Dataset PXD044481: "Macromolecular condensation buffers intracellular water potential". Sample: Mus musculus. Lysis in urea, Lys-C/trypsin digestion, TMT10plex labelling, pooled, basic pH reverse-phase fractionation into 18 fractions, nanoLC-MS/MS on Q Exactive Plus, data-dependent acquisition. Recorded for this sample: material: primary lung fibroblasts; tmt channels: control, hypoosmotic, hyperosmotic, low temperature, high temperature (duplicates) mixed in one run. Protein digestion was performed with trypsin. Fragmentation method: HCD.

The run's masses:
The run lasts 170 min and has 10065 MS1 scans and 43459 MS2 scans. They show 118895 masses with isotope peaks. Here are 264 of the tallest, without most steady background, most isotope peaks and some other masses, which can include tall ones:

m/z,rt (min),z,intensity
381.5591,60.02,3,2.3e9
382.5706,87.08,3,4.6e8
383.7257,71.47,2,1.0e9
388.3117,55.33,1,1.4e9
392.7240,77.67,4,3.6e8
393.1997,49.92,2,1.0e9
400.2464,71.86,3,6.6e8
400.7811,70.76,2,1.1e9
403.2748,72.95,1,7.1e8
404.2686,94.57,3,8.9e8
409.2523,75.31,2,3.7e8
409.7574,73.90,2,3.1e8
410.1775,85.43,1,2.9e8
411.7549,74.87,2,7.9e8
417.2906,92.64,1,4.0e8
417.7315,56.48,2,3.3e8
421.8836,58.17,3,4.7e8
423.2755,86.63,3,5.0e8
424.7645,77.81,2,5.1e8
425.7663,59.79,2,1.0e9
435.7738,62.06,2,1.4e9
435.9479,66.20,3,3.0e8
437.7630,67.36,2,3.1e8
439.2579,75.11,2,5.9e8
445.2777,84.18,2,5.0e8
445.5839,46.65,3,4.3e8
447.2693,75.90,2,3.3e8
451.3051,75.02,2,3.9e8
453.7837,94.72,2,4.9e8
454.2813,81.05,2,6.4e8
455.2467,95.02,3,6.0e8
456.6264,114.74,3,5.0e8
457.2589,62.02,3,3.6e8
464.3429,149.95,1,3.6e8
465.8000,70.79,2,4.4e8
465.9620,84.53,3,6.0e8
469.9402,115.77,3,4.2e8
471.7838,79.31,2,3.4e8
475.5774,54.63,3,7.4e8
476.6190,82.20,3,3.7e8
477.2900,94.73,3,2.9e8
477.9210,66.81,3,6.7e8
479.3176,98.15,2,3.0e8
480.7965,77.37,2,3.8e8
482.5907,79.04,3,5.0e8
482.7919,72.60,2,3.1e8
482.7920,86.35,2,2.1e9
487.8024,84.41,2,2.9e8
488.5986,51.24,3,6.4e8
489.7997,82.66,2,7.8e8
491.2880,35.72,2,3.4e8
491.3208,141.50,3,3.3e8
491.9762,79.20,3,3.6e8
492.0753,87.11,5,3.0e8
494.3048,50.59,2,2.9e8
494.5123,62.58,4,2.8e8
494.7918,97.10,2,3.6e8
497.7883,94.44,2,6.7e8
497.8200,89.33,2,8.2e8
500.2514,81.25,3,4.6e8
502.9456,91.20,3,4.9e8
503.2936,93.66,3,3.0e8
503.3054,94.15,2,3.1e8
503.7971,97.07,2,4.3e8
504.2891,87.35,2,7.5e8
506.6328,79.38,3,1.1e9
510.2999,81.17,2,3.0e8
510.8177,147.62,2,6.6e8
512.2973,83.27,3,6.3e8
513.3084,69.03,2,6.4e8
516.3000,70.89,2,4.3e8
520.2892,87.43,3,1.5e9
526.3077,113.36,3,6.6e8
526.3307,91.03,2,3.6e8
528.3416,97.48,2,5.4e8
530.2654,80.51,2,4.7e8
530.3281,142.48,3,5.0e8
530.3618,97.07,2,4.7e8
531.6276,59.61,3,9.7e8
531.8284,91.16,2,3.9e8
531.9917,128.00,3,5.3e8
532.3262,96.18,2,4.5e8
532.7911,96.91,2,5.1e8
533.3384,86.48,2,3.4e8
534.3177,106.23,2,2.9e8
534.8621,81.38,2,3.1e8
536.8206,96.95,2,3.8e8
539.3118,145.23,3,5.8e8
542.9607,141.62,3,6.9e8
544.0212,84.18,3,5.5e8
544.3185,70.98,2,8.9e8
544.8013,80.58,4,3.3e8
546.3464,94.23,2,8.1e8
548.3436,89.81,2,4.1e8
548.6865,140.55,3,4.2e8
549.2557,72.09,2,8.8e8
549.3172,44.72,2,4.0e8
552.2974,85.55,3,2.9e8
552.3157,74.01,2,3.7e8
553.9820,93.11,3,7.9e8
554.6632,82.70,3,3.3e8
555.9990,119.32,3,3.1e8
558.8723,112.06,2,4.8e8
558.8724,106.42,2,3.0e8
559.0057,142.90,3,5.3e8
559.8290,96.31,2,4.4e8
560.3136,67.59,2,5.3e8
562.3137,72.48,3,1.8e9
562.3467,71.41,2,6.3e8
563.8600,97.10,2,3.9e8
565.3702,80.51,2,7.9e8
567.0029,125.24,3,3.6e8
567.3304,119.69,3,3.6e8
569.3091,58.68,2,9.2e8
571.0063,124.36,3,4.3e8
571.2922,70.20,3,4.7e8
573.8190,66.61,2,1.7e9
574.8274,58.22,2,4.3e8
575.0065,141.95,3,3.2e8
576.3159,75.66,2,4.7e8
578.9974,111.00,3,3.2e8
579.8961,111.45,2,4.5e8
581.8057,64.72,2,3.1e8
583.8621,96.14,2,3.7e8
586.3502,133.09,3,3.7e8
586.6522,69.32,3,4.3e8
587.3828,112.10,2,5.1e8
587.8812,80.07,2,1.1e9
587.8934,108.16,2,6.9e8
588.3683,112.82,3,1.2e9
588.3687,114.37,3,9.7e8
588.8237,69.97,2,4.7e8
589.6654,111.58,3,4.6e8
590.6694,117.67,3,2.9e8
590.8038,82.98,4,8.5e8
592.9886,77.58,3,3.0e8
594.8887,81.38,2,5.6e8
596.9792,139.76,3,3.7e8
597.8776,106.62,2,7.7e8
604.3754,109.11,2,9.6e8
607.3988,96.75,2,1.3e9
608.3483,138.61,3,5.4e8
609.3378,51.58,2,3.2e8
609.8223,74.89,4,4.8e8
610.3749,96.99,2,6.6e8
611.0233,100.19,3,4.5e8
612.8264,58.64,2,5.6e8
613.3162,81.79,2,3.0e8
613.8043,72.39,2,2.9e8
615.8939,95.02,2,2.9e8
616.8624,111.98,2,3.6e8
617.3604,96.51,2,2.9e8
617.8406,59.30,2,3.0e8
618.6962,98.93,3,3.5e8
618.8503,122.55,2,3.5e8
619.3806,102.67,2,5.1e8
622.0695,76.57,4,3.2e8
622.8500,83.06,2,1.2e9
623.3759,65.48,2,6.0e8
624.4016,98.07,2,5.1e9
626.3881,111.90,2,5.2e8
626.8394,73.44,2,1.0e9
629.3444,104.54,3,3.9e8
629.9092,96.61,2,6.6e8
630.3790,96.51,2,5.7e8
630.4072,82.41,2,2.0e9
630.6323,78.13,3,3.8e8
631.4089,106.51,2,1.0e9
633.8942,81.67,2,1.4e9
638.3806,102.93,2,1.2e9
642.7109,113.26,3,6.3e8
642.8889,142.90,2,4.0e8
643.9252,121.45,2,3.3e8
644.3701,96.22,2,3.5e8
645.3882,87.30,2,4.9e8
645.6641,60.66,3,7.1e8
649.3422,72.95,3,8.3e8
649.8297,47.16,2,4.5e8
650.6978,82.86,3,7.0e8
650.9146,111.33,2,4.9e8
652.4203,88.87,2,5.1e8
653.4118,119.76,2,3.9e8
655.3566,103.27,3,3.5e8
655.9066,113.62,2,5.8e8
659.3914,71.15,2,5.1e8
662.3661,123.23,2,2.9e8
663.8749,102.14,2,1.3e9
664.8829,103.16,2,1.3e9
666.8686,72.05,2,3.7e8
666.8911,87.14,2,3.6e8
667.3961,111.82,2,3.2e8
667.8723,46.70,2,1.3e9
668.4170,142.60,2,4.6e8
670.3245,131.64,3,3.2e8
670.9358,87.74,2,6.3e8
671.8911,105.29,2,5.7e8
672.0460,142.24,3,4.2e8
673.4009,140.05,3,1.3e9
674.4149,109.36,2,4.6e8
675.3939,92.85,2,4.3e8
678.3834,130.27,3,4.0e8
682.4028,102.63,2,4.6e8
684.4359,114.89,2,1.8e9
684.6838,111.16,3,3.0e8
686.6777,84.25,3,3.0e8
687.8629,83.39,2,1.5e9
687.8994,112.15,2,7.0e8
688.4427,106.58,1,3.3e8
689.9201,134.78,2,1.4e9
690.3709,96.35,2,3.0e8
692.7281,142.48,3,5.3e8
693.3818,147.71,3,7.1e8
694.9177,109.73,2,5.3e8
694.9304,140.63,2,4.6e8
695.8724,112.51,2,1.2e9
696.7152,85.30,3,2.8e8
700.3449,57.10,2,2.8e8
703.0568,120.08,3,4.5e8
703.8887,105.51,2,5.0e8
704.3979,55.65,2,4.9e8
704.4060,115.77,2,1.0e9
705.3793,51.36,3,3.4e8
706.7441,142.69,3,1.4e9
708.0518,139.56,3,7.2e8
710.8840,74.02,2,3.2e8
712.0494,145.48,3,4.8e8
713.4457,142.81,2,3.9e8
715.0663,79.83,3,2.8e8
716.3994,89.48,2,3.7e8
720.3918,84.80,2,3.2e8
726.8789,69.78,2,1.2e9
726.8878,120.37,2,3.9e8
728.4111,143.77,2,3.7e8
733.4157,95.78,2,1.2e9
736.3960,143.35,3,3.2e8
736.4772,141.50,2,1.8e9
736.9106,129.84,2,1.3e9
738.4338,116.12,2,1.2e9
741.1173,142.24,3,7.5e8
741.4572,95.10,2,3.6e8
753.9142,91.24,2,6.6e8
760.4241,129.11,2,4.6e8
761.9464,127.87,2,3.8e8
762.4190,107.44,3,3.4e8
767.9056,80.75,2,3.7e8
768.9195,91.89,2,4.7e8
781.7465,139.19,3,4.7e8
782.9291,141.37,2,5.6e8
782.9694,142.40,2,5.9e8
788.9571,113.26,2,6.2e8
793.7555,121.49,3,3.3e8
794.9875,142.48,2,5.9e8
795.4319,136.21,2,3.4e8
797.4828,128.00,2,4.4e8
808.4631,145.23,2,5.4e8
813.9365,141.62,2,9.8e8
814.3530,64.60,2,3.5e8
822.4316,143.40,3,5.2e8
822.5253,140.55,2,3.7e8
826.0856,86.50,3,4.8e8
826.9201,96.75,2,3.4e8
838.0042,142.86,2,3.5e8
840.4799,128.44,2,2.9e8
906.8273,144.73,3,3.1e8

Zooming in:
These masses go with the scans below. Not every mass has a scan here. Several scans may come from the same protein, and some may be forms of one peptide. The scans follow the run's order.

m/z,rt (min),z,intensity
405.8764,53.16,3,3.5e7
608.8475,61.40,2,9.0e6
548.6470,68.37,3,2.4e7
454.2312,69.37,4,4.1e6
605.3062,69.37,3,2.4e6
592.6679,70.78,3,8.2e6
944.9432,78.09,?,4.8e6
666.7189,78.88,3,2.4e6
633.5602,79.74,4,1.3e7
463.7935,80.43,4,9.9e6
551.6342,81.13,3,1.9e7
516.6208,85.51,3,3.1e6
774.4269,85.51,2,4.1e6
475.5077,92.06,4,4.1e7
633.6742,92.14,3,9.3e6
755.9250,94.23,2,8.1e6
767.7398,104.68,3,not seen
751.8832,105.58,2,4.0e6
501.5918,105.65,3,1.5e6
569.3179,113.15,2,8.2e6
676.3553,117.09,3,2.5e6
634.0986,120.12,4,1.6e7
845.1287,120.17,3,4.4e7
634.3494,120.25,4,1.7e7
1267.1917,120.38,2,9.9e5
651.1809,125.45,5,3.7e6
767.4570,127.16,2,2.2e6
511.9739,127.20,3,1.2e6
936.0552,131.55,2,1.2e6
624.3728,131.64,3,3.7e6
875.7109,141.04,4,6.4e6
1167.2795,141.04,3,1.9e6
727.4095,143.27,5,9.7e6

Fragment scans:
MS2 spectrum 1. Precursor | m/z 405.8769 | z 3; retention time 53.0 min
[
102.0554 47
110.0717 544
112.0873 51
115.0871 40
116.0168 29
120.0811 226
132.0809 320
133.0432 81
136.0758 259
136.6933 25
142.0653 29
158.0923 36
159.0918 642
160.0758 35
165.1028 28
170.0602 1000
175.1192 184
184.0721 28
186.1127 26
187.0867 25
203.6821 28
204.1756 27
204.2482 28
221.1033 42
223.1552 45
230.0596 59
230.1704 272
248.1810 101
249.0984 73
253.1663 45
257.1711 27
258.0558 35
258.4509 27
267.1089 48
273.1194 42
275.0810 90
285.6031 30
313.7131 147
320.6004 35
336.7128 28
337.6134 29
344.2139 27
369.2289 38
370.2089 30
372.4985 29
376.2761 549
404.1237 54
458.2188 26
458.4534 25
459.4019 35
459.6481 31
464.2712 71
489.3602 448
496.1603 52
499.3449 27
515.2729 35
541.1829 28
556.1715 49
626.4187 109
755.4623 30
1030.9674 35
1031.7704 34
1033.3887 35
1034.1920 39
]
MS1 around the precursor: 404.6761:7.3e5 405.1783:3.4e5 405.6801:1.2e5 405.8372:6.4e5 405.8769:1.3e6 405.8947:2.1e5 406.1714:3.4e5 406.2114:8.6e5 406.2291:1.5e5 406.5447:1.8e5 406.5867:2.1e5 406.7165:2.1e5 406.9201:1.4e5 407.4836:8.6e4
Peak labels: none made
Suggested sequence: no confident match

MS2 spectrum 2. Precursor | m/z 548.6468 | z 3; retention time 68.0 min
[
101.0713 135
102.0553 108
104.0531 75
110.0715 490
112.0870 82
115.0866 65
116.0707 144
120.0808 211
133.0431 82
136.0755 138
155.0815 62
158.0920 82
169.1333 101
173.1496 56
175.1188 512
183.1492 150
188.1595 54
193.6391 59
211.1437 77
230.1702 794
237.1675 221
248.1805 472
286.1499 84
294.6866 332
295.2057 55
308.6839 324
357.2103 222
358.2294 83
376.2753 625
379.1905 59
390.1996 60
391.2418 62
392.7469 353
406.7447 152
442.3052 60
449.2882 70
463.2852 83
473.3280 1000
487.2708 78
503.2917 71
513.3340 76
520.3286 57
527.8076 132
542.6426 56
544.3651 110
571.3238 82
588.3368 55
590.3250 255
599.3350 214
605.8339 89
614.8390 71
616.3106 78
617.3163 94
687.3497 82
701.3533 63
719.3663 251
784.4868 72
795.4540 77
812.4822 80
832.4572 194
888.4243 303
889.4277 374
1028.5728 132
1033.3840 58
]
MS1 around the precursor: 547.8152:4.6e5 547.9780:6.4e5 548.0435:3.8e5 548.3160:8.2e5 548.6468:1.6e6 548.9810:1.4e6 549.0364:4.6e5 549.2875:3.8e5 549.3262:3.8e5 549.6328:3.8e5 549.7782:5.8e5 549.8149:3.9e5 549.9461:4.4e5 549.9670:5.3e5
Peak labels:
y1	175.1188
y4	503.2917
y5	590.3250
y6	719.3663
y7	832.4572
y9	1028.5728
b1 2+	193.6391
b3 2+	308.6839
b4 2+	357.2103
b5	812.4822
b5 2+	406.7447
b6 2+	463.2852
b7 2+	527.8076
b8 2+	571.3238
b9 2+	614.8390
y1-NH3	158.0920
y2-NH3	286.1499
y6-H2O	701.3533
b3-NH3	599.3350
b5-NH3	795.4540
b9-H2O 2+	605.8339
a5	784.4868
parent-H2O 3+	542.6426
imm. Q	101.0713
imm. E	102.0553
imm. R-NH3	112.0870
cleaved tag	230.1702
Suggested sequence: [+229.1629]-RTEPVLESSLQR
Confidence: 0.99
Could also be: none

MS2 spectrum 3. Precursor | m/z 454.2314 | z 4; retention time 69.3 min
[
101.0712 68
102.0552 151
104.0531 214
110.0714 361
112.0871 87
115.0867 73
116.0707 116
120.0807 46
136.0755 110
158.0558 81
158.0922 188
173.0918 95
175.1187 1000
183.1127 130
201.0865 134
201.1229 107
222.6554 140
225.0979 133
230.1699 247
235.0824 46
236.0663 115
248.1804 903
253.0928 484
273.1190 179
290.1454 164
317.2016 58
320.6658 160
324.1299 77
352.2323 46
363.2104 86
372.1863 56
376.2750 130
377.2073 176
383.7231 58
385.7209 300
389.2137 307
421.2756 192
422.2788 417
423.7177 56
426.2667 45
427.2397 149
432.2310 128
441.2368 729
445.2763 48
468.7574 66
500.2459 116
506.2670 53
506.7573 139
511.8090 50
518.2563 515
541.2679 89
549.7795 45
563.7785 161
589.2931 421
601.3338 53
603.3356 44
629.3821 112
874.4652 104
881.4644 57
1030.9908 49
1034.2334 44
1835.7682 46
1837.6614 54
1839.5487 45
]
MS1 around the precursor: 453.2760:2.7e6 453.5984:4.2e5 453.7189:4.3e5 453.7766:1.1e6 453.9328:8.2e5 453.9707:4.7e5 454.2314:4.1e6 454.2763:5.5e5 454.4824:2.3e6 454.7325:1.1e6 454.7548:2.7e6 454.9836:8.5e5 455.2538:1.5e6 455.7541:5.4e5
Peak labels:
y1	175.1187
y2	290.1454
y3	389.2137
y4	518.2563
y5	589.2931
b4 2+	320.6658
b5 2+	377.2073
b6	881.4644
b6 2+	441.2368
b7 2+	506.7573
b8 2+	563.7785
y1-NH3	158.0922
y2-NH3	273.1190
y3-NH3	372.1863
y4-H2O	500.2459
b6-H2O 2+	432.2310
a1	317.2016
AE-CO internal	173.0918
SI-H2O internal	183.1127
AE internal	201.0865
SI internal	201.1229
imm. Q	101.0712
imm. E	102.0552
imm. M	104.0531
imm. H	110.0714
imm. R-NH3	112.0871
cleaved tag	230.1699
Suggested sequence: [+229.1629]-DHASIQMNVAEVDR
Confidence: 0.99
Could also be: none

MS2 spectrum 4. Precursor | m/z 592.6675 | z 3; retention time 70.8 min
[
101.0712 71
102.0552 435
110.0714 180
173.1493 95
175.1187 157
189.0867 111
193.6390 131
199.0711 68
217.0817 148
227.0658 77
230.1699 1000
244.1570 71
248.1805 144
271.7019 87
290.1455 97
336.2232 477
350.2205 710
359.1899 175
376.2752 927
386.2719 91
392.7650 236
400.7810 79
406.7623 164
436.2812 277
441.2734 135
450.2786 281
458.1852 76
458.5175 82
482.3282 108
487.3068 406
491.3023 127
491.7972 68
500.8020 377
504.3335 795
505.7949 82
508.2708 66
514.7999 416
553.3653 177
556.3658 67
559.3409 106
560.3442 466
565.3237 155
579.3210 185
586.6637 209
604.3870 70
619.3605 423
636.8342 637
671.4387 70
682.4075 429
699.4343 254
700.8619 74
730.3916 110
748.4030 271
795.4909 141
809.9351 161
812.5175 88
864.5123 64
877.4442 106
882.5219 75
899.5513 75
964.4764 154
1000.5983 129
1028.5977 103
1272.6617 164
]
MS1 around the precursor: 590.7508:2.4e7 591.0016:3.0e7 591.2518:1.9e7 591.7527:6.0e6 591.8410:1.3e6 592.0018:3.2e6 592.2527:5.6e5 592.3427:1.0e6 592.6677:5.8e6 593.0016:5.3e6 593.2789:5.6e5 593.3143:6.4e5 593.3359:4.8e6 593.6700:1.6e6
Peak labels:
y1	376.2752
y2	504.3335
y3	619.3605
y4	748.4030
y5	877.4442
y6	964.4764
b1	386.2719
b1 2+	193.6390
b4	699.4343
b4 2+	350.2205
b5	812.5175
b5 2+	406.7623
b6	899.5513
b6 2+	450.2786
b7	1028.5977
b7 2+	514.7999
b8 2+	579.3210
b9	1272.6617
b9 2+	636.8342
b10 2+	700.8619
y2-NH3	487.3068
y2-NH3 2+	244.1570
y4-H2O	730.3916
b2-NH3	482.3282
b3-NH3	553.3653
b4-NH3	682.4075
b5-NH3	795.4909
b6-NH3	882.5219
b6-H2O 2+	441.2734
b7-H2O 2+	505.7949
a4	671.4387
a7	1000.5983
parent-H2O 3+	586.6637
SE-CO internal	189.0867
SE-H2O internal	199.0711
SE internal	217.0817
imm. Q	101.0712
imm. E	102.0552
cleaved tag	230.1699
Suggested sequence: [+229.1629]-RIAELSEEDQK[+229.1629]
Confidence: 0.99
Could also be: none

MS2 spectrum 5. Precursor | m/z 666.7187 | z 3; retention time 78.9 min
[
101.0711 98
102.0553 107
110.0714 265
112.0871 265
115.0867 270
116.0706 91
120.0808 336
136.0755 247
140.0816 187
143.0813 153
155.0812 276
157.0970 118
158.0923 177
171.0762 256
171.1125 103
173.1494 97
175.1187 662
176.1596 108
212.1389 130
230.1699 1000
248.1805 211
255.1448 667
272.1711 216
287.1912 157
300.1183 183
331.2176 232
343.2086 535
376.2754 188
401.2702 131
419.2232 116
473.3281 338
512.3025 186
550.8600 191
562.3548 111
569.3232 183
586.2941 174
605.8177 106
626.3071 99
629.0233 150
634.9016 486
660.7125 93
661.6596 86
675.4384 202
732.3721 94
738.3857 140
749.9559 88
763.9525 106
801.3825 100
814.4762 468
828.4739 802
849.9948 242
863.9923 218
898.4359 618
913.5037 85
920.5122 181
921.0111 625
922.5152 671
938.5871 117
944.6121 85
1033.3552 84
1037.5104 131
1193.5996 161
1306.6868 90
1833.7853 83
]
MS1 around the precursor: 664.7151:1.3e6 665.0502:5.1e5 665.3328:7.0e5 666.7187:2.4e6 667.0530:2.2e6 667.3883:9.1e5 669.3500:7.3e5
Peak labels: none made
Suggested sequence: no confident match

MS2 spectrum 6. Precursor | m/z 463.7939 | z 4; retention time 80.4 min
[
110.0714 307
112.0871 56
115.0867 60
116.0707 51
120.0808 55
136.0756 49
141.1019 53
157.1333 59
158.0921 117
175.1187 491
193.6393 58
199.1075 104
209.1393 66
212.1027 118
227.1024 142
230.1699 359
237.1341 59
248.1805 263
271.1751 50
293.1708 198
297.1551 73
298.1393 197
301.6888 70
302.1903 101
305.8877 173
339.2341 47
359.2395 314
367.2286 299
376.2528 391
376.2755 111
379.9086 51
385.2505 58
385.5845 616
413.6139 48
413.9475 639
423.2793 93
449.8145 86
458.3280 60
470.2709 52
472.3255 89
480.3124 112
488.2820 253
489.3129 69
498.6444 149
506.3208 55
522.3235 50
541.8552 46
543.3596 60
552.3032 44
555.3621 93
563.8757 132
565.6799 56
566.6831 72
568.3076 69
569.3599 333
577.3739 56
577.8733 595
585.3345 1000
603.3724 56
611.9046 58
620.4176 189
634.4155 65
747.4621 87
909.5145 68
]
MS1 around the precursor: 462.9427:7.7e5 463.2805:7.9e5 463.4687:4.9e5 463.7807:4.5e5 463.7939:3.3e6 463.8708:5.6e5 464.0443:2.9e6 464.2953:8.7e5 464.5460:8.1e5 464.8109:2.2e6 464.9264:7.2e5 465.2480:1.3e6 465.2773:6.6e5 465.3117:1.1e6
Peak labels:
y1	175.1187
y3	359.2395
y4	488.2820
y5	585.3345
y5 2+	293.1708
y8	909.5145
b1 2+	193.6393
b4 2+	472.3255
b6 2+	577.8733
b6 3+	385.5845
b7 2+	634.4155
b7 3+	423.2793
b9 2+	747.4621
b9 3+	498.6444
b10 3+	522.3235
y1-NH3	158.0921
y2-NH3	271.1751
y4-H2O	470.2709
y5-NH3	568.3076
b3-NH3	569.3599
PE-CO internal	199.1075
PN internal	212.1027
PE internal	227.1024
PEA internal	298.1393
imm. R-NH3	112.0871
cleaved tag	230.1699
Suggested sequence: [+229.1629]-RVTK[+229.1629]PNIPEAIR
Confidence: 0.99
Could also be: none

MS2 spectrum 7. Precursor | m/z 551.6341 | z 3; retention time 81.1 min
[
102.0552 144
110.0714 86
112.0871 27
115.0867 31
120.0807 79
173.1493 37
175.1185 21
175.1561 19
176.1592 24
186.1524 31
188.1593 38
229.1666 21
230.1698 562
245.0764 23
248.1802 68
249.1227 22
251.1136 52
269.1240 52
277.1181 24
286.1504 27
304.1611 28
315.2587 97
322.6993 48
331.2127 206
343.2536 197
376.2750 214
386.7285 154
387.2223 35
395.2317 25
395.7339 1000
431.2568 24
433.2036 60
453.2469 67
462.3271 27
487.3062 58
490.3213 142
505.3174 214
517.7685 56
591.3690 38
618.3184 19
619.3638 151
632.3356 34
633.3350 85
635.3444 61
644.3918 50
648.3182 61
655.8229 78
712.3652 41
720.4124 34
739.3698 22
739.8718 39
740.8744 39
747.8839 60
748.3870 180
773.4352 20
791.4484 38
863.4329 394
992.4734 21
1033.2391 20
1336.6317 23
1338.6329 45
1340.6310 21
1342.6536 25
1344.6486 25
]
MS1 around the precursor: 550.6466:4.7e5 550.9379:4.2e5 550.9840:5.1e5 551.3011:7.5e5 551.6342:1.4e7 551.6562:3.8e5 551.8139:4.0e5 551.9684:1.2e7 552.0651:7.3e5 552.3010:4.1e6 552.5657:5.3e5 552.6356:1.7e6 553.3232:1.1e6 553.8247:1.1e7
Peak labels:
y1	376.2750
y2	505.3174
y3 2+	331.2127
y4 2+	395.7339
y5 2+	453.2469
y6 2+	517.7685
y8 2+	655.8229
b1	343.2536
b2	490.3213
b3	619.3638
b5	863.4329
b6	992.4734
y2-H2O	487.3062
y3-NH3	644.3918
y3-NH3 2+	322.6993
y4-NH3	773.4352
y4-H2O 2+	386.7285
y4-NH3 2+	387.2223
a1	315.2587
a2	462.3271
a3	591.3690
ED internal	245.0764
FE-CO internal	249.1227
FE internal	277.1181
ER internal	286.1504
imm. E	102.0552
imm. R-NH3	112.0871
imm. F	120.0807
cleaved tag	230.1698
Suggested sequence: [+229.1629]-LFEEDEREK[+229.1629]
Confidence: 0.99
Could also be: none

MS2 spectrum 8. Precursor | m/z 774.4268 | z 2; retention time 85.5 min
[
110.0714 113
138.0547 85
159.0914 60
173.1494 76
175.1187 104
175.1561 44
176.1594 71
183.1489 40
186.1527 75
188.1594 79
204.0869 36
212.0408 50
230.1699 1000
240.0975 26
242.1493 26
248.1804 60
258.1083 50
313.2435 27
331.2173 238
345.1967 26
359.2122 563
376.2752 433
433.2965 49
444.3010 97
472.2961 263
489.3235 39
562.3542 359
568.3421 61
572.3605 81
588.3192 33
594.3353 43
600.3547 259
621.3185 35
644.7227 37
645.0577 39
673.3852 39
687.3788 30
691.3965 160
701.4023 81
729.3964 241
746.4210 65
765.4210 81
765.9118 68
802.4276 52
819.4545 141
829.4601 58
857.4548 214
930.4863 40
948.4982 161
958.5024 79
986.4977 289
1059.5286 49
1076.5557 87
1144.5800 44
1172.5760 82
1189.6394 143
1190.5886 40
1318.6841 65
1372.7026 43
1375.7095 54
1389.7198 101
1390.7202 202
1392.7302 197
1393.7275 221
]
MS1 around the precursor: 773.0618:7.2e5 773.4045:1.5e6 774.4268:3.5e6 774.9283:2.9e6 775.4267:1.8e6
Peak labels:
y1	376.2752
y2	562.3542
y3	691.3965
y4	819.4545
y5	948.4982
y6	1076.5557
y7	1189.6394
b1	359.2122
b2	472.2961
b3	600.3547
b4	729.3964
b5	857.4548
b6	986.4977
b7	1172.5760
y3-H2O	673.3852
y4-NH3	802.4276
y5-H2O	930.4863
y6-NH3	1059.5286
a1	331.2173
a2	444.3010
a3	572.3605
a4	701.4023
a5	829.4601
a6	958.5024
a7	1144.5800
parent-H2O 2+	765.4210
parent-NH3 2+	765.9118
QE-H2O internal	240.0975
LQ internal	242.1493
QE internal	258.1083
imm. W	159.0914
cleaved tag	230.1699
Suggested sequence: [+229.1629]-ELQEQEWK[+229.1629]
Confidence: 0.99
Could also be: none

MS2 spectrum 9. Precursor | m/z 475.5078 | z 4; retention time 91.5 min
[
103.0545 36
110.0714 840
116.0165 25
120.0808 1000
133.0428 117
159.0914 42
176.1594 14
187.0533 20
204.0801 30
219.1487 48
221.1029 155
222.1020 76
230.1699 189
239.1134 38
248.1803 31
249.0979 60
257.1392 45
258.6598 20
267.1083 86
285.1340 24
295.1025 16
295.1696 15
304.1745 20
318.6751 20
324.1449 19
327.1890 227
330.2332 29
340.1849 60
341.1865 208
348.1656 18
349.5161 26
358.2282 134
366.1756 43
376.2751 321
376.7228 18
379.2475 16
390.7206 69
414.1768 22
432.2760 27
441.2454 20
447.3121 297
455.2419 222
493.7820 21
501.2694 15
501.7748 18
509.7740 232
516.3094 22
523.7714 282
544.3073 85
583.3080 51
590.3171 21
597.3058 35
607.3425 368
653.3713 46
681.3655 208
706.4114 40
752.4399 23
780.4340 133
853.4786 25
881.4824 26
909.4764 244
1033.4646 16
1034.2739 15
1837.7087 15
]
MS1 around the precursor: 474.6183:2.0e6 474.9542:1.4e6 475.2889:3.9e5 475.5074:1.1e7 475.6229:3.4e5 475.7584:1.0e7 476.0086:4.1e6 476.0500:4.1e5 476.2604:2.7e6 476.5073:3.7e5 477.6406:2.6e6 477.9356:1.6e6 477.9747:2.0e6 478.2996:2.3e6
Peak labels:
y1	376.2751
y2	447.3121
y3	607.3425
y3 2+	304.1745
y4	706.4114
y5	853.4786
b1	358.2282
b2	544.3073
b3	681.3655
b3 2+	341.1865
b4	780.4340
b4 2+	390.7206
b5	909.4764
b5 2+	455.2419
b6 2+	523.7714
b6 3+	349.5161
b7 2+	597.3058
y3-NH3	590.3171
a1	330.2332
a2	516.3094
a3	653.3713
a4	752.4399
a5	881.4824
EH-CO internal	239.1134
EH-H2O internal	249.0979
HF-CO internal	257.1392
EH internal	267.1083
HF internal	285.1340
WH internal	324.1449
HVE-H2O internal	348.1656
HVE internal	366.1756
EHF internal	414.1768
imm. H	110.0714
imm. F	120.0808
imm. C(cam)	133.0428
imm. W	159.0914
cleaved tag	230.1699
Suggested sequence: [+229.1629]-QWHVEHFVC[+57.0215]AK[+229.1629]
Confidence: 0.99
Could also be: none

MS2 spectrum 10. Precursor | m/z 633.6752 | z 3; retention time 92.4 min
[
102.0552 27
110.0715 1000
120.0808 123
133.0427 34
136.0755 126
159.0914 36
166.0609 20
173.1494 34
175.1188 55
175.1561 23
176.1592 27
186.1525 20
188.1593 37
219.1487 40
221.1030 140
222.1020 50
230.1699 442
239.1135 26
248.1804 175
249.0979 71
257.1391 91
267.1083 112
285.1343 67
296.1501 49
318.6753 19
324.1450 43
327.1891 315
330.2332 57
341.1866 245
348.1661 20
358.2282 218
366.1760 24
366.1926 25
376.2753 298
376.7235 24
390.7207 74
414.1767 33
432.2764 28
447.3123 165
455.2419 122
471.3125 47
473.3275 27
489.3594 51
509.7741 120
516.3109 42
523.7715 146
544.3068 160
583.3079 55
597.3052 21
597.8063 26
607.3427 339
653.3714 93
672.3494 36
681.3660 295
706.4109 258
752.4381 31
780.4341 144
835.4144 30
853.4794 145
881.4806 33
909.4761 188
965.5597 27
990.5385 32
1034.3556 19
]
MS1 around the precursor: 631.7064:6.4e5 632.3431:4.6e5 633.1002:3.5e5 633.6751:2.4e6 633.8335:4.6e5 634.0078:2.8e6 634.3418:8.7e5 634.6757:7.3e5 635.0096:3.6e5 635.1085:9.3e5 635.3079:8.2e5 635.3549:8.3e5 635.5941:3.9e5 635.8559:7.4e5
Same neutral mass as scan 9, at another charge. Recurring here: scan 9's b5 2+, b6 2+, b7 2+, y1, y2, y3, y4 and y5.
Peak labels:
y1	376.2753
y2	447.3123
y3	607.3427
y4	706.4109
y5	853.4794
y6	990.5385
b1	358.2282
b2	544.3068
b3	681.3660
b3 2+	341.1866
b4	780.4341
b4 2+	390.7207
b5	909.4761
b5 2+	455.2419
b6 2+	523.7715
b7 2+	597.3052
a1	330.2332
a2	516.3109
a3	653.3714
a4	752.4381
a5	881.4806
EH-CO internal	239.1135
EH-H2O internal	249.0979
HF-CO internal	257.1391
EH internal	267.1083
HF internal	285.1343
WH-CO internal	296.1501
WH internal	324.1450
HVE-H2O internal	348.1661
HVE internal	366.1760
EHF internal	414.1767
imm. E	102.0552
imm. H	110.0715
imm. F	120.0808
imm. C(cam)	133.0427
imm. W	159.0914
cleaved tag	230.1699
b7 2+ M+1	597.8063
Suggested sequence: [+229.1629]-QWHVEHFVC[+57.0215]AK[+229.1629]
Confidence: 0.99
Could also be: none

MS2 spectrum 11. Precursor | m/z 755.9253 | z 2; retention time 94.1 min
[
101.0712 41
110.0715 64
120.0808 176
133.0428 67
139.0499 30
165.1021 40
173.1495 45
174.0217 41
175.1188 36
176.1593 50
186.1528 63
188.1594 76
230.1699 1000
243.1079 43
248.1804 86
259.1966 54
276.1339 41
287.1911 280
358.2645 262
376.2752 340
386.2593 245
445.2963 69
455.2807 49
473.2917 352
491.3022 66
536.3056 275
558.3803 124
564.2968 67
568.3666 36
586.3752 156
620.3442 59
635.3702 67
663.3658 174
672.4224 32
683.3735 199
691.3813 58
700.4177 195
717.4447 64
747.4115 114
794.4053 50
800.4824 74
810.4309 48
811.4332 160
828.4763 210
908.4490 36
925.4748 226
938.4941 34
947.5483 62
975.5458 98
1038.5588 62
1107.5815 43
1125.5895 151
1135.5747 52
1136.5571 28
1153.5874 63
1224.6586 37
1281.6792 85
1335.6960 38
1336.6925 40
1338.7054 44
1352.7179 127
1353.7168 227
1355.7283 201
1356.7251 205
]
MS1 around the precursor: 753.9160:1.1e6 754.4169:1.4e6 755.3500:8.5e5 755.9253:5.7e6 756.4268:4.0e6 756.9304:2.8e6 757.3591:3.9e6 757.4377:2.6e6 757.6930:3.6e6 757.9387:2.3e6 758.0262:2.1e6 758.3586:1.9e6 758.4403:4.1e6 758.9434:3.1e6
Peak labels:
y1	376.2752
y2	536.3056
y3	683.3735
y4	811.4332
y5	925.4748
y6	1038.5588
y7	1125.5895
y8	1224.6586
b1	287.1911
b2	386.2593
b3	473.2917
b4	586.3752
b5	700.4177
b6	828.4763
b7	975.5458
b8	1135.5747
y4-NH3	794.4053
y5-NH3	908.4490
y7-H2O	1107.5815
b3-H2O	455.2807
b4-H2O	568.3666
a1	259.1966
a2	358.2645
a3	445.2963
a4	558.3803
a5	672.4224
a6	800.4824
a7	947.5483
parent-NH3 2+	747.4115
NQ internal	243.1079
QF internal	276.1339
imm. Q	101.0712
imm. F	120.0808
imm. C(cam)	133.0428
cleaved tag	230.1699
Suggested sequence: [+229.1629]-GVSINQFC[+57.0215]K[+229.1629]
Confidence: 0.99
Could also be: none

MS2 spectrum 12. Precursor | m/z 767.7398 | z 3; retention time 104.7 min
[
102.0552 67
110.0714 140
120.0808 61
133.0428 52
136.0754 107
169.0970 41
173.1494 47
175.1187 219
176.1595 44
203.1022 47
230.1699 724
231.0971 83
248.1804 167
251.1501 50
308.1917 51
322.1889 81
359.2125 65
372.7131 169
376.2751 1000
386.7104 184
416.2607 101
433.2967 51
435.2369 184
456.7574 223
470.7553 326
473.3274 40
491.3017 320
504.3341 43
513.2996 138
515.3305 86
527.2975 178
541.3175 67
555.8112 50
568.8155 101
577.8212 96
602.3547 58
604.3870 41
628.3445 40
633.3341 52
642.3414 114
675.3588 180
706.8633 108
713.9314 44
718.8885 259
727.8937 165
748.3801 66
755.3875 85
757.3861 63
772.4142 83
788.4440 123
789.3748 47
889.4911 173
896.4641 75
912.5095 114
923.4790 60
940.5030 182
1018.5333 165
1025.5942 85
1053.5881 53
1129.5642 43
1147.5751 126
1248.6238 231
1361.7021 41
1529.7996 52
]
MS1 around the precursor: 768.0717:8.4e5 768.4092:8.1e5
Peak labels:
y1	175.1187
y4	416.2607
y5	515.3305
y6	675.3588
y7	788.4440
y8	889.4911
y9	1018.5333
y10	1147.5751
y11	1248.6238
y12	1361.7021
y14	1529.7996
b4 2+	322.1889
b5	772.4142
b5 2+	386.7104
b6 2+	435.2369
b7	940.5030
b7 2+	470.7553
b8	1053.5881
b8 2+	527.2975
b9 2+	577.8212
b10 2+	642.3414
b11 2+	706.8633
b12 2+	757.3861
y10-H2O	1129.5642
b5-NH3	755.3875
b7-NH3	923.4790
b9-H2O 2+	568.8155
b10-H2O 2+	633.3341
b12-H2O 2+	748.3801
a7	912.5095
a8	1025.5942
PA internal	169.0970
TE-CO internal	203.1022
TE internal	231.0971
imm. E	102.0552
imm. C(cam)	133.0428
cleaved tag	230.1699
Suggested sequence: [+229.1629]-ARGEEPAITEETLC[+57.0215]VGLAR
Confidence: 0.99
Could also be: none

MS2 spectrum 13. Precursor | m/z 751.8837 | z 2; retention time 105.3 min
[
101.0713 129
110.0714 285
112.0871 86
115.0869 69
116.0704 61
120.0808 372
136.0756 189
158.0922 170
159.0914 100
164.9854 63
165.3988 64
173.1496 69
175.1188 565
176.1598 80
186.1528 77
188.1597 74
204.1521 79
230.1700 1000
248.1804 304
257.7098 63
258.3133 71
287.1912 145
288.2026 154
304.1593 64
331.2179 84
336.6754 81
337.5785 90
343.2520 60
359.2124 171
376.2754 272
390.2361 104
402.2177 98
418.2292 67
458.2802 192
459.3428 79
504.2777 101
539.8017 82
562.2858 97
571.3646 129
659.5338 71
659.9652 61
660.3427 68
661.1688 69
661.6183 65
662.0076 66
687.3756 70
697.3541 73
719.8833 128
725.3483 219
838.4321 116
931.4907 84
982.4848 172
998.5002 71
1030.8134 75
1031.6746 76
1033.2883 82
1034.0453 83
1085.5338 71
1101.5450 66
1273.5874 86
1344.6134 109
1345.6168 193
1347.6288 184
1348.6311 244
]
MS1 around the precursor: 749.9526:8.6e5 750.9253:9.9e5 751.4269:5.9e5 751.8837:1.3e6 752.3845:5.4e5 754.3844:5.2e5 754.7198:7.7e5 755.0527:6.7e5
Peak labels:
y1	175.1188
y9	998.5002
y10	1085.5338
b1	287.1912
b2	418.2292
b4	562.2858
b5	725.3483
b6	838.4321
b8	982.4848
y1-NH3	158.0922
a2	390.2361
a5	697.3541
imm. Q	101.0713
imm. R-NH3	112.0871
imm. F	120.0808
imm. Y	136.0756
cleaved tag	230.1700
Suggested sequence: [+229.1629]-GMSGYLSGFQAR
Confidence: 0.99
Could also be: none

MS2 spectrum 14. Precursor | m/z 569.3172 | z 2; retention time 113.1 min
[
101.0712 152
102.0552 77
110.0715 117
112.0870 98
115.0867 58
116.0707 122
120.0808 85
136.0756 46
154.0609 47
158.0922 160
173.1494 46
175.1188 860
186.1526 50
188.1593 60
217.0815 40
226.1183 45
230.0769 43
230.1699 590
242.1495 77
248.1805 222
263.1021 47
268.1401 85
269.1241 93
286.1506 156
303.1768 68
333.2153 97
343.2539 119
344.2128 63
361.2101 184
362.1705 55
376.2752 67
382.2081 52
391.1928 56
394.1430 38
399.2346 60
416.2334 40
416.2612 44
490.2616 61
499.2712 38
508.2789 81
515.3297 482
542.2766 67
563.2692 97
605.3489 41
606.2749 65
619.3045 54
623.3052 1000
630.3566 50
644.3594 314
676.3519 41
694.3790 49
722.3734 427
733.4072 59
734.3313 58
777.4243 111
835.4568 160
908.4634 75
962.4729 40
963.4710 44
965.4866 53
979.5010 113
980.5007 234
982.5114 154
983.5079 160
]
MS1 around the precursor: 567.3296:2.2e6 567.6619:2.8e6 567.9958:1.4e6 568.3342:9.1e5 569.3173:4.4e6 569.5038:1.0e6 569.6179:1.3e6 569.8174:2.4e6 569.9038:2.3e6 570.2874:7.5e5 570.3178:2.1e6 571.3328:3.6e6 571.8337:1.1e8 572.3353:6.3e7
Peak labels:
y1	175.1188
y2	303.1768
y3	416.2612
y4	515.3297
y5	630.3566
y6	777.4243
b1	361.2101
b2	508.2789
b3	623.3052
b4	722.3734
b5	835.4568
y1-NH3	158.0922
y2-NH3	286.1506
y3-NH3	399.2346
a1	333.2153
a4	694.3790
LQ internal	242.1495
FD internal	263.1021
FDV internal	362.1705
imm. Q	101.0712
imm. R-NH3	112.0870
imm. F	120.0808
cleaved tag	230.1699
Suggested sequence: [+229.1629]-MFDVLQR
Confidence: 0.99
Could also be: none

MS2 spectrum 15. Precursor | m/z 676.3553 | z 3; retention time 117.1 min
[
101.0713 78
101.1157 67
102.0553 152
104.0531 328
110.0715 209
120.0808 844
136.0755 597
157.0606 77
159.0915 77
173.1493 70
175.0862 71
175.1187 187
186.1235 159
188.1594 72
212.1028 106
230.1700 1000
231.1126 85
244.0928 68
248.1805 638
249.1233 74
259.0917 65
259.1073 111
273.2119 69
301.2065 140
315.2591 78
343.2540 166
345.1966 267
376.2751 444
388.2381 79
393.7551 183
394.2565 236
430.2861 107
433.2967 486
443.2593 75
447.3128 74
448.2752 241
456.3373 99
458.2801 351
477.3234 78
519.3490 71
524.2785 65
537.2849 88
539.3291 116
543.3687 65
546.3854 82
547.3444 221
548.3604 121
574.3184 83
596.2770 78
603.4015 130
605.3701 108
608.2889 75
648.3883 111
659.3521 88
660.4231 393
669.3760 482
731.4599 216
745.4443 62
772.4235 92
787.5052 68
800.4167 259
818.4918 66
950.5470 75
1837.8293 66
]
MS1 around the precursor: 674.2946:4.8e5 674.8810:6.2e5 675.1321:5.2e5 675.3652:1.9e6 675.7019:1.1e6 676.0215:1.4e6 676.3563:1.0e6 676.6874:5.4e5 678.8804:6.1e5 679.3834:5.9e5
Peak labels:
y1	376.2751
y2	433.2967
y3	546.3854
y4	603.4015
y5	660.4231
y6	731.4599
y7	818.4918
b1	345.1966
b2	458.2801
b4	669.3760
b5	800.4167
a2	430.2861
a5	772.4235
imm. M	104.0531
imm. F	120.0808
cleaved tag	230.1700
Suggested sequence: [+229.1629]-DIPNMFM[+15.9949]DSAGGLGK[+229.1629]
Confidence: 0.90
Could also be: none

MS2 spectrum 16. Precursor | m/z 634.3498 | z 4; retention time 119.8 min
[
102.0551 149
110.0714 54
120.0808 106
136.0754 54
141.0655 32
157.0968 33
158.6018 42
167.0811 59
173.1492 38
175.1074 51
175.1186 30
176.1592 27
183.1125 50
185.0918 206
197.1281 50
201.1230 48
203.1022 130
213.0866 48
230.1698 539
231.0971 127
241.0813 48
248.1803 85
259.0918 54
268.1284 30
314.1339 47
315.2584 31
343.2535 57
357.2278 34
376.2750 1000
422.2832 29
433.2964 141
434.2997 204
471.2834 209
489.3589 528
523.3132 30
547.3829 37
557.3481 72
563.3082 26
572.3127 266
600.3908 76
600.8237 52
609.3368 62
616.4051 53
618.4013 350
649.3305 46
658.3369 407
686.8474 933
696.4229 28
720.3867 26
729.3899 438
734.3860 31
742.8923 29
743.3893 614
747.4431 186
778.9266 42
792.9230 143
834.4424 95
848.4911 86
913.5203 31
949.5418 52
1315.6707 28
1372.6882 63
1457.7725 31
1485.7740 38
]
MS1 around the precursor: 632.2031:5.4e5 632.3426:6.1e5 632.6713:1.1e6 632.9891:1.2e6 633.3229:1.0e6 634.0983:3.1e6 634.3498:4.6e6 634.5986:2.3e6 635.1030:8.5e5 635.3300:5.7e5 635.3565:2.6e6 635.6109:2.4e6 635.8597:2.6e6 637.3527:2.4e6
Peak labels:
y1	376.2750
y2	489.3589
y3	618.4013
y4	747.4431
y5	848.4911
y6	949.5418
b1	343.2535
b3	557.3481
b4 2+	357.2278
b6 2+	471.2834
b8 2+	572.3127
b9 2+	600.8237
b10	1315.6707
b10 2+	658.3369
b11	1372.6882
b11 2+	686.8474
b12	1485.7740
b12 2+	743.3893
b13 2+	792.9230
y3-H2O	600.3908
b4-NH3	696.4229
b8-H2O 2+	563.3082
b10-H2O 2+	649.3305
b12-H2O 2+	734.3860
b14-H2O 2+	834.4424
a1	315.2584
a12	1457.7725
TT-CO internal	175.1074
VT-H2O internal	183.1125
TT-H2O internal	185.0918
VT internal	201.1230
TT internal	203.1022
TE-H2O internal	213.0866
TE internal	231.0971
EE-H2O internal	241.0813
EE internal	259.0918
imm. E	102.0551
cleaved tag	230.1698
Suggested sequence: [+229.1629]-IVDRIDSDGDGLVTTEELK[+229.1629] selected as M+1
Confidence: 0.99
Could also be: none

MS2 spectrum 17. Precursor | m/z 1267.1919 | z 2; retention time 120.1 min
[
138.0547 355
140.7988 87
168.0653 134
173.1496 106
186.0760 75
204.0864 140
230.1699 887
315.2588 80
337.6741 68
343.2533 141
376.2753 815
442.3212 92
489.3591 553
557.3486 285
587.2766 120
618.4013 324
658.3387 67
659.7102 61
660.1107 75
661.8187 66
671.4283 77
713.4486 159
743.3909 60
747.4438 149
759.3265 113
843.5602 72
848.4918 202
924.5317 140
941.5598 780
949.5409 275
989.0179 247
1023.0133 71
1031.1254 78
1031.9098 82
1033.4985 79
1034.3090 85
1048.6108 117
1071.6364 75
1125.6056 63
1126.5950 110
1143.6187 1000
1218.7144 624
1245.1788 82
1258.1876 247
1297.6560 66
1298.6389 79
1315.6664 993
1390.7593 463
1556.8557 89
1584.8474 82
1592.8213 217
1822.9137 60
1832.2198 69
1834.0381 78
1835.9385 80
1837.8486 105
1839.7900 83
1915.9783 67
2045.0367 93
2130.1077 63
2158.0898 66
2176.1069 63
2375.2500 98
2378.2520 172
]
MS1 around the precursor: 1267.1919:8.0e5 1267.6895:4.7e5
Peak labels:
y1	376.2753
y2	489.3591
y3	618.4013
y4	747.4438
y5	848.4918
y6	949.5409
y7	1048.6108
y9	1218.7144
y11	1390.7593
y13	1592.8213
y16 2+	989.0179
b1	343.2533
b2	442.3212
b3	557.3486
b4	713.4486
b6	941.5598
b8	1143.6187
b10	1315.6664
b10 2+	658.3387
b12 2+	743.3909
b13	1584.8474
b16	1915.9783
b17	2045.0367
b17 2+	1023.0133
b18	2158.0898
b6-NH3	924.5317
b8-H2O	1125.6056
b8-NH3	1126.5950
b10-H2O	1297.6560
b10-NH3	1298.6389
a1	315.2588
a13	1556.8557
a18	2130.1077
parent-H2O 2+	1258.1876
cleaved tag	230.1699
Suggested sequence: [+229.1629]-IVDRIDSDGDGLVTTEELK[+229.1629]
Confidence: 0.99
Could also be: none

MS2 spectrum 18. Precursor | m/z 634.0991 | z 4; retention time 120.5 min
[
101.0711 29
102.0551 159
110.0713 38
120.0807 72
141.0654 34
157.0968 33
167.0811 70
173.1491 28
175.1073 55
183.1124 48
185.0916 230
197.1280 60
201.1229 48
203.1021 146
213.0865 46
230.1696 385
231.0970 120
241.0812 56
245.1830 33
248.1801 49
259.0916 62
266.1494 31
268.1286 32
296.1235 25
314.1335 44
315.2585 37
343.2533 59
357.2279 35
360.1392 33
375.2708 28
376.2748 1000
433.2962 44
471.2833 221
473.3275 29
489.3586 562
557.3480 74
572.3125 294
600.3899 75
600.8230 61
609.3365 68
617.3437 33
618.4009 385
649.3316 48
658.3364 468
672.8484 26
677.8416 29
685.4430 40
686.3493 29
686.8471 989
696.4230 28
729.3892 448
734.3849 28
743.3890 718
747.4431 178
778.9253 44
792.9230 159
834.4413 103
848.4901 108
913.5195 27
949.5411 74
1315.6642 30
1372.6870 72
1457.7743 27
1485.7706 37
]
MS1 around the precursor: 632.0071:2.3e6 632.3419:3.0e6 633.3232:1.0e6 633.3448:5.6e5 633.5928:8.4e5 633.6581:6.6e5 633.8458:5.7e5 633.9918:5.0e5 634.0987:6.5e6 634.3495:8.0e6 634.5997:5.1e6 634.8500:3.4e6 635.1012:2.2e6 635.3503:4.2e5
The same neutral mass as scan 17, at another charge and at about the same time. Recurring here: scan 17's b10 2+, b12 2+, y1, y2, y3, y4, y5 and y6.
Peak labels:
y1	376.2748
y2	489.3586
y2 2+	245.1830
y3	618.4009
y4	747.4431
y5	848.4901
y6	949.5411
b1	343.2533
b3	557.3480
b4 2+	357.2279
b6 2+	471.2833
b8 2+	572.3125
b9 2+	600.8230
b10	1315.6642
b10 2+	658.3364
b11	1372.6870
b11 2+	686.8471
b12	1485.7706
b12 2+	743.3890
b13 2+	792.9230
y3-H2O	600.3899
b4-NH3	696.4230
b10-H2O 2+	649.3316
b11-H2O 2+	677.8416
b12-H2O 2+	734.3849
b14-H2O 2+	834.4413
a1	315.2585
a12	1457.7743
TT-CO internal	175.1073
VT-H2O internal	183.1124
TT-H2O internal	185.0916
VT internal	201.1229
TT internal	203.1021
TE-H2O internal	213.0865
TE internal	231.0970
EE-H2O internal	241.0812
EE internal	259.0916
TEE internal	360.1392
imm. E	102.0551
cleaved tag	230.1696
Suggested sequence: [+229.1629]-IVDRIDSDGDGLVTTEELK[+229.1629]
Confidence: 0.99
Could also be: none

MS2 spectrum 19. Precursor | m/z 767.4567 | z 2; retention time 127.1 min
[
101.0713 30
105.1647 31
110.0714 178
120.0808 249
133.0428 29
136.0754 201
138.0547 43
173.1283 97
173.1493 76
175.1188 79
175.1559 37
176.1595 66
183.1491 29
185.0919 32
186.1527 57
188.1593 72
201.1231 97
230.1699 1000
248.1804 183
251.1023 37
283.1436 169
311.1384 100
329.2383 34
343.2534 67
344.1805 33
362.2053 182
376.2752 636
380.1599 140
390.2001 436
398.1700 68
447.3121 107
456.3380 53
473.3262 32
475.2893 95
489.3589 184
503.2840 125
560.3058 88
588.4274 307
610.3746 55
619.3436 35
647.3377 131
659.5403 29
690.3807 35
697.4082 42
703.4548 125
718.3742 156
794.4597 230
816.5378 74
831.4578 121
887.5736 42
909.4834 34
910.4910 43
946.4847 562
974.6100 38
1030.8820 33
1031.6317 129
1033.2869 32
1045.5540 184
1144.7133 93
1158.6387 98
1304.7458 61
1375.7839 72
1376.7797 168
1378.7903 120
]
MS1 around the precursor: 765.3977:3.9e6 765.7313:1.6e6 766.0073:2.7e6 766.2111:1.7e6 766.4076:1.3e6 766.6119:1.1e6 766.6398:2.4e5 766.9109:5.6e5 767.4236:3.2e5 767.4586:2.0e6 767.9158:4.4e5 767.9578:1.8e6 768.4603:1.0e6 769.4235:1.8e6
Peak labels:
y1	376.2752
y2	489.3589
y3	588.4274
y4	703.4548
y5	816.5378
y6	887.5736
y7	974.6100
y8	1031.6317
y9	1144.7133
b1	390.2001
b2	503.2840
b3	560.3058
b4	647.3377
b5	718.3742
b6	831.4578
b7	946.4847
b8	1045.5540
b9	1158.6387
a1	362.2053
a2	475.2893
a4	619.3436
a5	690.3807
imm. C(cam)	133.0428
cleaved tag	230.1699
Suggested sequence: [+229.1629]-C[+57.0215]LGSALDVIK[+229.1629]
Confidence: 0.99
Could also be: none

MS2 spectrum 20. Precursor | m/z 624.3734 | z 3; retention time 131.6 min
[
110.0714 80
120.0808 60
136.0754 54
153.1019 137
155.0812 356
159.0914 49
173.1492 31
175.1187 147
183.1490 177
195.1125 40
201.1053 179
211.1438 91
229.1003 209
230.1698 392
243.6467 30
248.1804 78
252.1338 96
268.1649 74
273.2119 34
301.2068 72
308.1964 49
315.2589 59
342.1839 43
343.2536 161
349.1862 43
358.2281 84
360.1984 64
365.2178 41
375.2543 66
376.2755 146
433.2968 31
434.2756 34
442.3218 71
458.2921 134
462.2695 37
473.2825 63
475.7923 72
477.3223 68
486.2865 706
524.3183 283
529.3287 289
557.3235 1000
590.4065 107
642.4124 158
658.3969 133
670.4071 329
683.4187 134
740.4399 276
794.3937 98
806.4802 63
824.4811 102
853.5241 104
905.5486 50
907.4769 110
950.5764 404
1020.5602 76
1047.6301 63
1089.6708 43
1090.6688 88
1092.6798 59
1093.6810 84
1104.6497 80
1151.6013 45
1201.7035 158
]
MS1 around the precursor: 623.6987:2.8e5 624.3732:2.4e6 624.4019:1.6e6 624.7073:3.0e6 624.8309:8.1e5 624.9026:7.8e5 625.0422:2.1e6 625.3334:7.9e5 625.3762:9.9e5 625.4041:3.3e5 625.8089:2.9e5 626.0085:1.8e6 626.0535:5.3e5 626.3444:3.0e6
Peak labels:
y1	175.1187
y3	360.1984
y4	473.2825
y6	683.4187
y7	740.4399
y8	853.5241
y9	950.5764
y9 2+	475.7923
y10	1047.6301
y10 2+	524.3183
y11	1104.6497
y12	1201.7035
b1	301.2068
b2	358.2281
b3	486.2865
b4	557.3235
b5	670.4071
b7	824.4811
a1	273.2119
a3	458.2921
a4	529.3287
a5	642.4124
PG internal	155.0812
IP-CO internal	183.1490
PP internal	195.1125
IP internal	211.1438
PGP internal	252.1338
IPG internal	268.1649
PPL internal	308.1964
PGPP internal	349.1862
IPGP internal	365.2178
PGPPL internal	462.2695
cleaved tag	230.1698
Suggested sequence: [+229.1629]-AGQAIPGPPLGPILGQR
Confidence: 0.99
Could also be: none

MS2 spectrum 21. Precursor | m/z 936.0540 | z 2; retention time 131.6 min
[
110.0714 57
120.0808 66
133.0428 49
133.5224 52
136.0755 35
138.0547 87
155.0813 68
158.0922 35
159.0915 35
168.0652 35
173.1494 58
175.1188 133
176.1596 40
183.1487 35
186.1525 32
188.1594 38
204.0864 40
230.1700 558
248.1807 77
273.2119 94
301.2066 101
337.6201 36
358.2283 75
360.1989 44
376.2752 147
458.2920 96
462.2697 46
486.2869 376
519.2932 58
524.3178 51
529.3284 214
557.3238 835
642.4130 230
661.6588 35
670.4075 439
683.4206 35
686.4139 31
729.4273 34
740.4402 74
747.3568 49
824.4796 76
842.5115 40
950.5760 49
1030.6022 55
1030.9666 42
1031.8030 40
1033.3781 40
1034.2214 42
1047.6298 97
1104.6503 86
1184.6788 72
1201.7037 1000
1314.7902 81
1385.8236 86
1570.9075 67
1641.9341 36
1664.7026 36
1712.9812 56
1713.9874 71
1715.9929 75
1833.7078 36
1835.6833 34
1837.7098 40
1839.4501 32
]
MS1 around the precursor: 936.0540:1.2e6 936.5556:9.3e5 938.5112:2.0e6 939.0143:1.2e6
The same neutral mass as scan 20, at another charge and at about the same time. The peaks in common include scan 20's y3, y6, y7, y9, y10, y10 2+, y11 and y12.
Peak labels:
y1	175.1188
y3	360.1989
y6	683.4206
y7	740.4402
y9	950.5760
y10	1047.6298
y10 2+	524.3178
y11	1104.6503
y12	1201.7037
y13	1314.7902
y14	1385.8236
y16	1570.9075
b1	301.2066
b2	358.2283
b3	486.2869
b4	557.3238
b5	670.4075
b7	824.4796
y1-NH3	158.0922
y10-NH3	1030.6022
y12-NH3	1184.6788
a1	273.2119
a3	458.2920
a4	529.3284
a5	642.4130
PG internal	155.0813
PGPPL internal	462.2697
PGPPLG internal	519.2932
cleaved tag	230.1700
Suggested sequence: [+229.1629]-AGQAIPGPPLGPILGQR
Confidence: 0.99
Could also be: none

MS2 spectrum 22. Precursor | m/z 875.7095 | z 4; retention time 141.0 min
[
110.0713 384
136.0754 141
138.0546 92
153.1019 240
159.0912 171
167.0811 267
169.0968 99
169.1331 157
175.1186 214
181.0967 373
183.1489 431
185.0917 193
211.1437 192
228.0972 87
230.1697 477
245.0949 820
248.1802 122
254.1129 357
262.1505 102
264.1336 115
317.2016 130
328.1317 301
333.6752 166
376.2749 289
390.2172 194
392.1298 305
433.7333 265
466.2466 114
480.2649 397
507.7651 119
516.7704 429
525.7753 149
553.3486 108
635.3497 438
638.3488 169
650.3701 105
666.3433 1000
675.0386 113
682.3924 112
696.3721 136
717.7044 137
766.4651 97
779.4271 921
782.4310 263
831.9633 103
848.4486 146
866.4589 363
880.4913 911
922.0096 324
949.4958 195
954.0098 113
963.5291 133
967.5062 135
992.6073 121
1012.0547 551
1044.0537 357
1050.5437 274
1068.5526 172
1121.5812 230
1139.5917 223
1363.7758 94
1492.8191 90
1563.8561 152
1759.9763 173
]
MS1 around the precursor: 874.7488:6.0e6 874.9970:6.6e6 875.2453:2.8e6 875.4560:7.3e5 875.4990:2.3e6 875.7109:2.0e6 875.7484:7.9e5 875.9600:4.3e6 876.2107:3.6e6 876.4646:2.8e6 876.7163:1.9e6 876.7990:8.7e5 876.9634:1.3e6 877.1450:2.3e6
Peak labels:
y1	175.1186
y2	262.1505
y5	635.3497
y6	992.6073
y7 2+	553.3486
y9	1363.7758
y9 2+	682.3924
y10	1492.8191
y11	1563.8561
y11 2+	782.4310
y12 2+	831.9633
y13	1759.9763
y13 2+	880.4913
y14 2+	954.0098
y16 3+	717.7044
b1	317.2016
b2	480.2649
b3	666.3433
b4	779.4271
b5	866.4589
b6	967.5062
b7	1068.5526
b8	1139.5917
y14-CH4SO 2+	922.0096
b5-H2O	848.4486
b6-H2O	949.4958
b7-H2O	1050.5437
b8-H2O	1121.5812
a3	638.3488
AP internal	169.0968
PL-CO internal	183.1489
PL internal	211.1437
PM[+15.9949] internal	245.0949
PM[+15.9949]M[+15.9949] internal	392.1298
imm. Y	136.0754
imm. W	159.0912
cleaved tag	230.1697
Suggested sequence: [+229.1629]-SYWLSTTAPLPM[+15.9949]M[+15.9949]PVAEEEIK[+229.1629]PYISR
Confidence: 0.99
Could also be: none

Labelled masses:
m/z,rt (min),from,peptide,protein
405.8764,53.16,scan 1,unknown,-
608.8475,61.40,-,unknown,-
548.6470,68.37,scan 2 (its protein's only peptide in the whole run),[+229.1629]-RTEPVLESSLQR,Tnik (rests on one peptide)
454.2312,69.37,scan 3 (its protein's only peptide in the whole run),[+229.1629]-DHASIQMNVAEVDR,Rps21 (rests on one peptide)
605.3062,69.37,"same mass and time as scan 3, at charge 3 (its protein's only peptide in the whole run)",[+229.1629]-DHASIQMNVAEVDR,Rps21 (rests on one peptide)
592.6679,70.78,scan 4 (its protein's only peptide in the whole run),[+229.1629]-RIAELSEEDQK[+229.1629],Gtpbp4 (rests on one peptide)
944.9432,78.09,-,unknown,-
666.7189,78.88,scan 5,unknown,-
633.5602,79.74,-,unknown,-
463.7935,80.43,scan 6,[+229.1629]-RVTK[+229.1629]PNIPEAIR,Erlin2
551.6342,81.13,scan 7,[+229.1629]-LFEEDEREK[+229.1629],Pakap
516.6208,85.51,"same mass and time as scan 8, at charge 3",[+229.1629]-ELQEQEWK[+229.1629],Itsn2
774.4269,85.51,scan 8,[+229.1629]-ELQEQEWK[+229.1629],Itsn2
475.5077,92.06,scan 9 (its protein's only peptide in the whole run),[+229.1629]-QWHVEHFVC[+57.0215]AK[+229.1629],Lims1 (or a close relative) (rests on one peptide)
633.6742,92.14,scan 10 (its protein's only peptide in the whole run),[+229.1629]-QWHVEHFVC[+57.0215]AK[+229.1629],Lims1 (or a close relative) (rests on one peptide)
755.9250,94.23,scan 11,[+229.1629]-GVSINQFC[+57.0215]K[+229.1629],Mrpl11
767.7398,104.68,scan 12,[+229.1629]-ARGEEPAITEETLC[+57.0215]VGLAR,Dph5
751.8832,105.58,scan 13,[+229.1629]-GMSGYLSGFQAR,Itsn2
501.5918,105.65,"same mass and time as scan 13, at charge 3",[+229.1629]-GMSGYLSGFQAR,Itsn2
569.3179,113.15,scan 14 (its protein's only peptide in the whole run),[+229.1629]-MFDVLQR,Tp53bp2 (rests on one peptide)
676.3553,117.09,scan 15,[+229.1629]-DIPNMFM[+15.9949]DSAGGLGK[+229.1629],Erlin2
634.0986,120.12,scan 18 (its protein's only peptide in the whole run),[+229.1629]-IVDRIDSDGDGLVTTEELK[+229.1629],Rcn1 (rests on one peptide)
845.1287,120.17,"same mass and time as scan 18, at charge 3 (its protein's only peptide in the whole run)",[+229.1629]-IVDRIDSDGDGLVTTEELK[+229.1629],Rcn1 (rests on one peptide)
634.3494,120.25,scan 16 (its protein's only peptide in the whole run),[+229.1629]-IVDRIDSDGDGLVTTEELK[+229.1629] selected as M+1,Rcn1 (rests on one peptide)
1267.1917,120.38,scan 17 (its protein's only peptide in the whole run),[+229.1629]-IVDRIDSDGDGLVTTEELK[+229.1629],Rcn1 (rests on one peptide)
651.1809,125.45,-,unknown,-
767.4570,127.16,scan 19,[+229.1629]-C[+57.0215]LGSALDVIK[+229.1629],Synrg
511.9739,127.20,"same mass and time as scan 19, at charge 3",[+229.1629]-C[+57.0215]LGSALDVIK[+229.1629],Synrg
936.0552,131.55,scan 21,[+229.1629]-AGQAIPGPPLGPILGQR,Mrpl11
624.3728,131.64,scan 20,[+229.1629]-AGQAIPGPPLGPILGQR,Mrpl11
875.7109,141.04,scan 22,[+229.1629]-SYWLSTTAPLPM[+15.9949]M[+15.9949]PVAEEEIK[+229.1629]PYISR,Col4a2
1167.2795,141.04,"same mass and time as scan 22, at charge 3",[+229.1629]-SYWLSTTAPLPM[+15.9949]M[+15.9949]PVAEEEIK[+229.1629]PYISR,Col4a2
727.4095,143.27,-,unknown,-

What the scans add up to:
- Scans 6 and 15: 2 peptides of Erlin-2 (Erlin2, Q8BFZ9). These scans cover residues 169-180 and 300-314 of its 340 residues.
- Scans 8 and 13: 2 peptides of Intersectin-2 (Itsn2, Q9Z0R6). These scans cover residues 259-270 and 411-418 of its 1659 residues.
- Scans 11, 20 and 21: 2 peptides of Large ribosomal subunit protein uL11m (Mrpl11, Q9CQF0). These scans cover residues 26-51 of its 192 residues.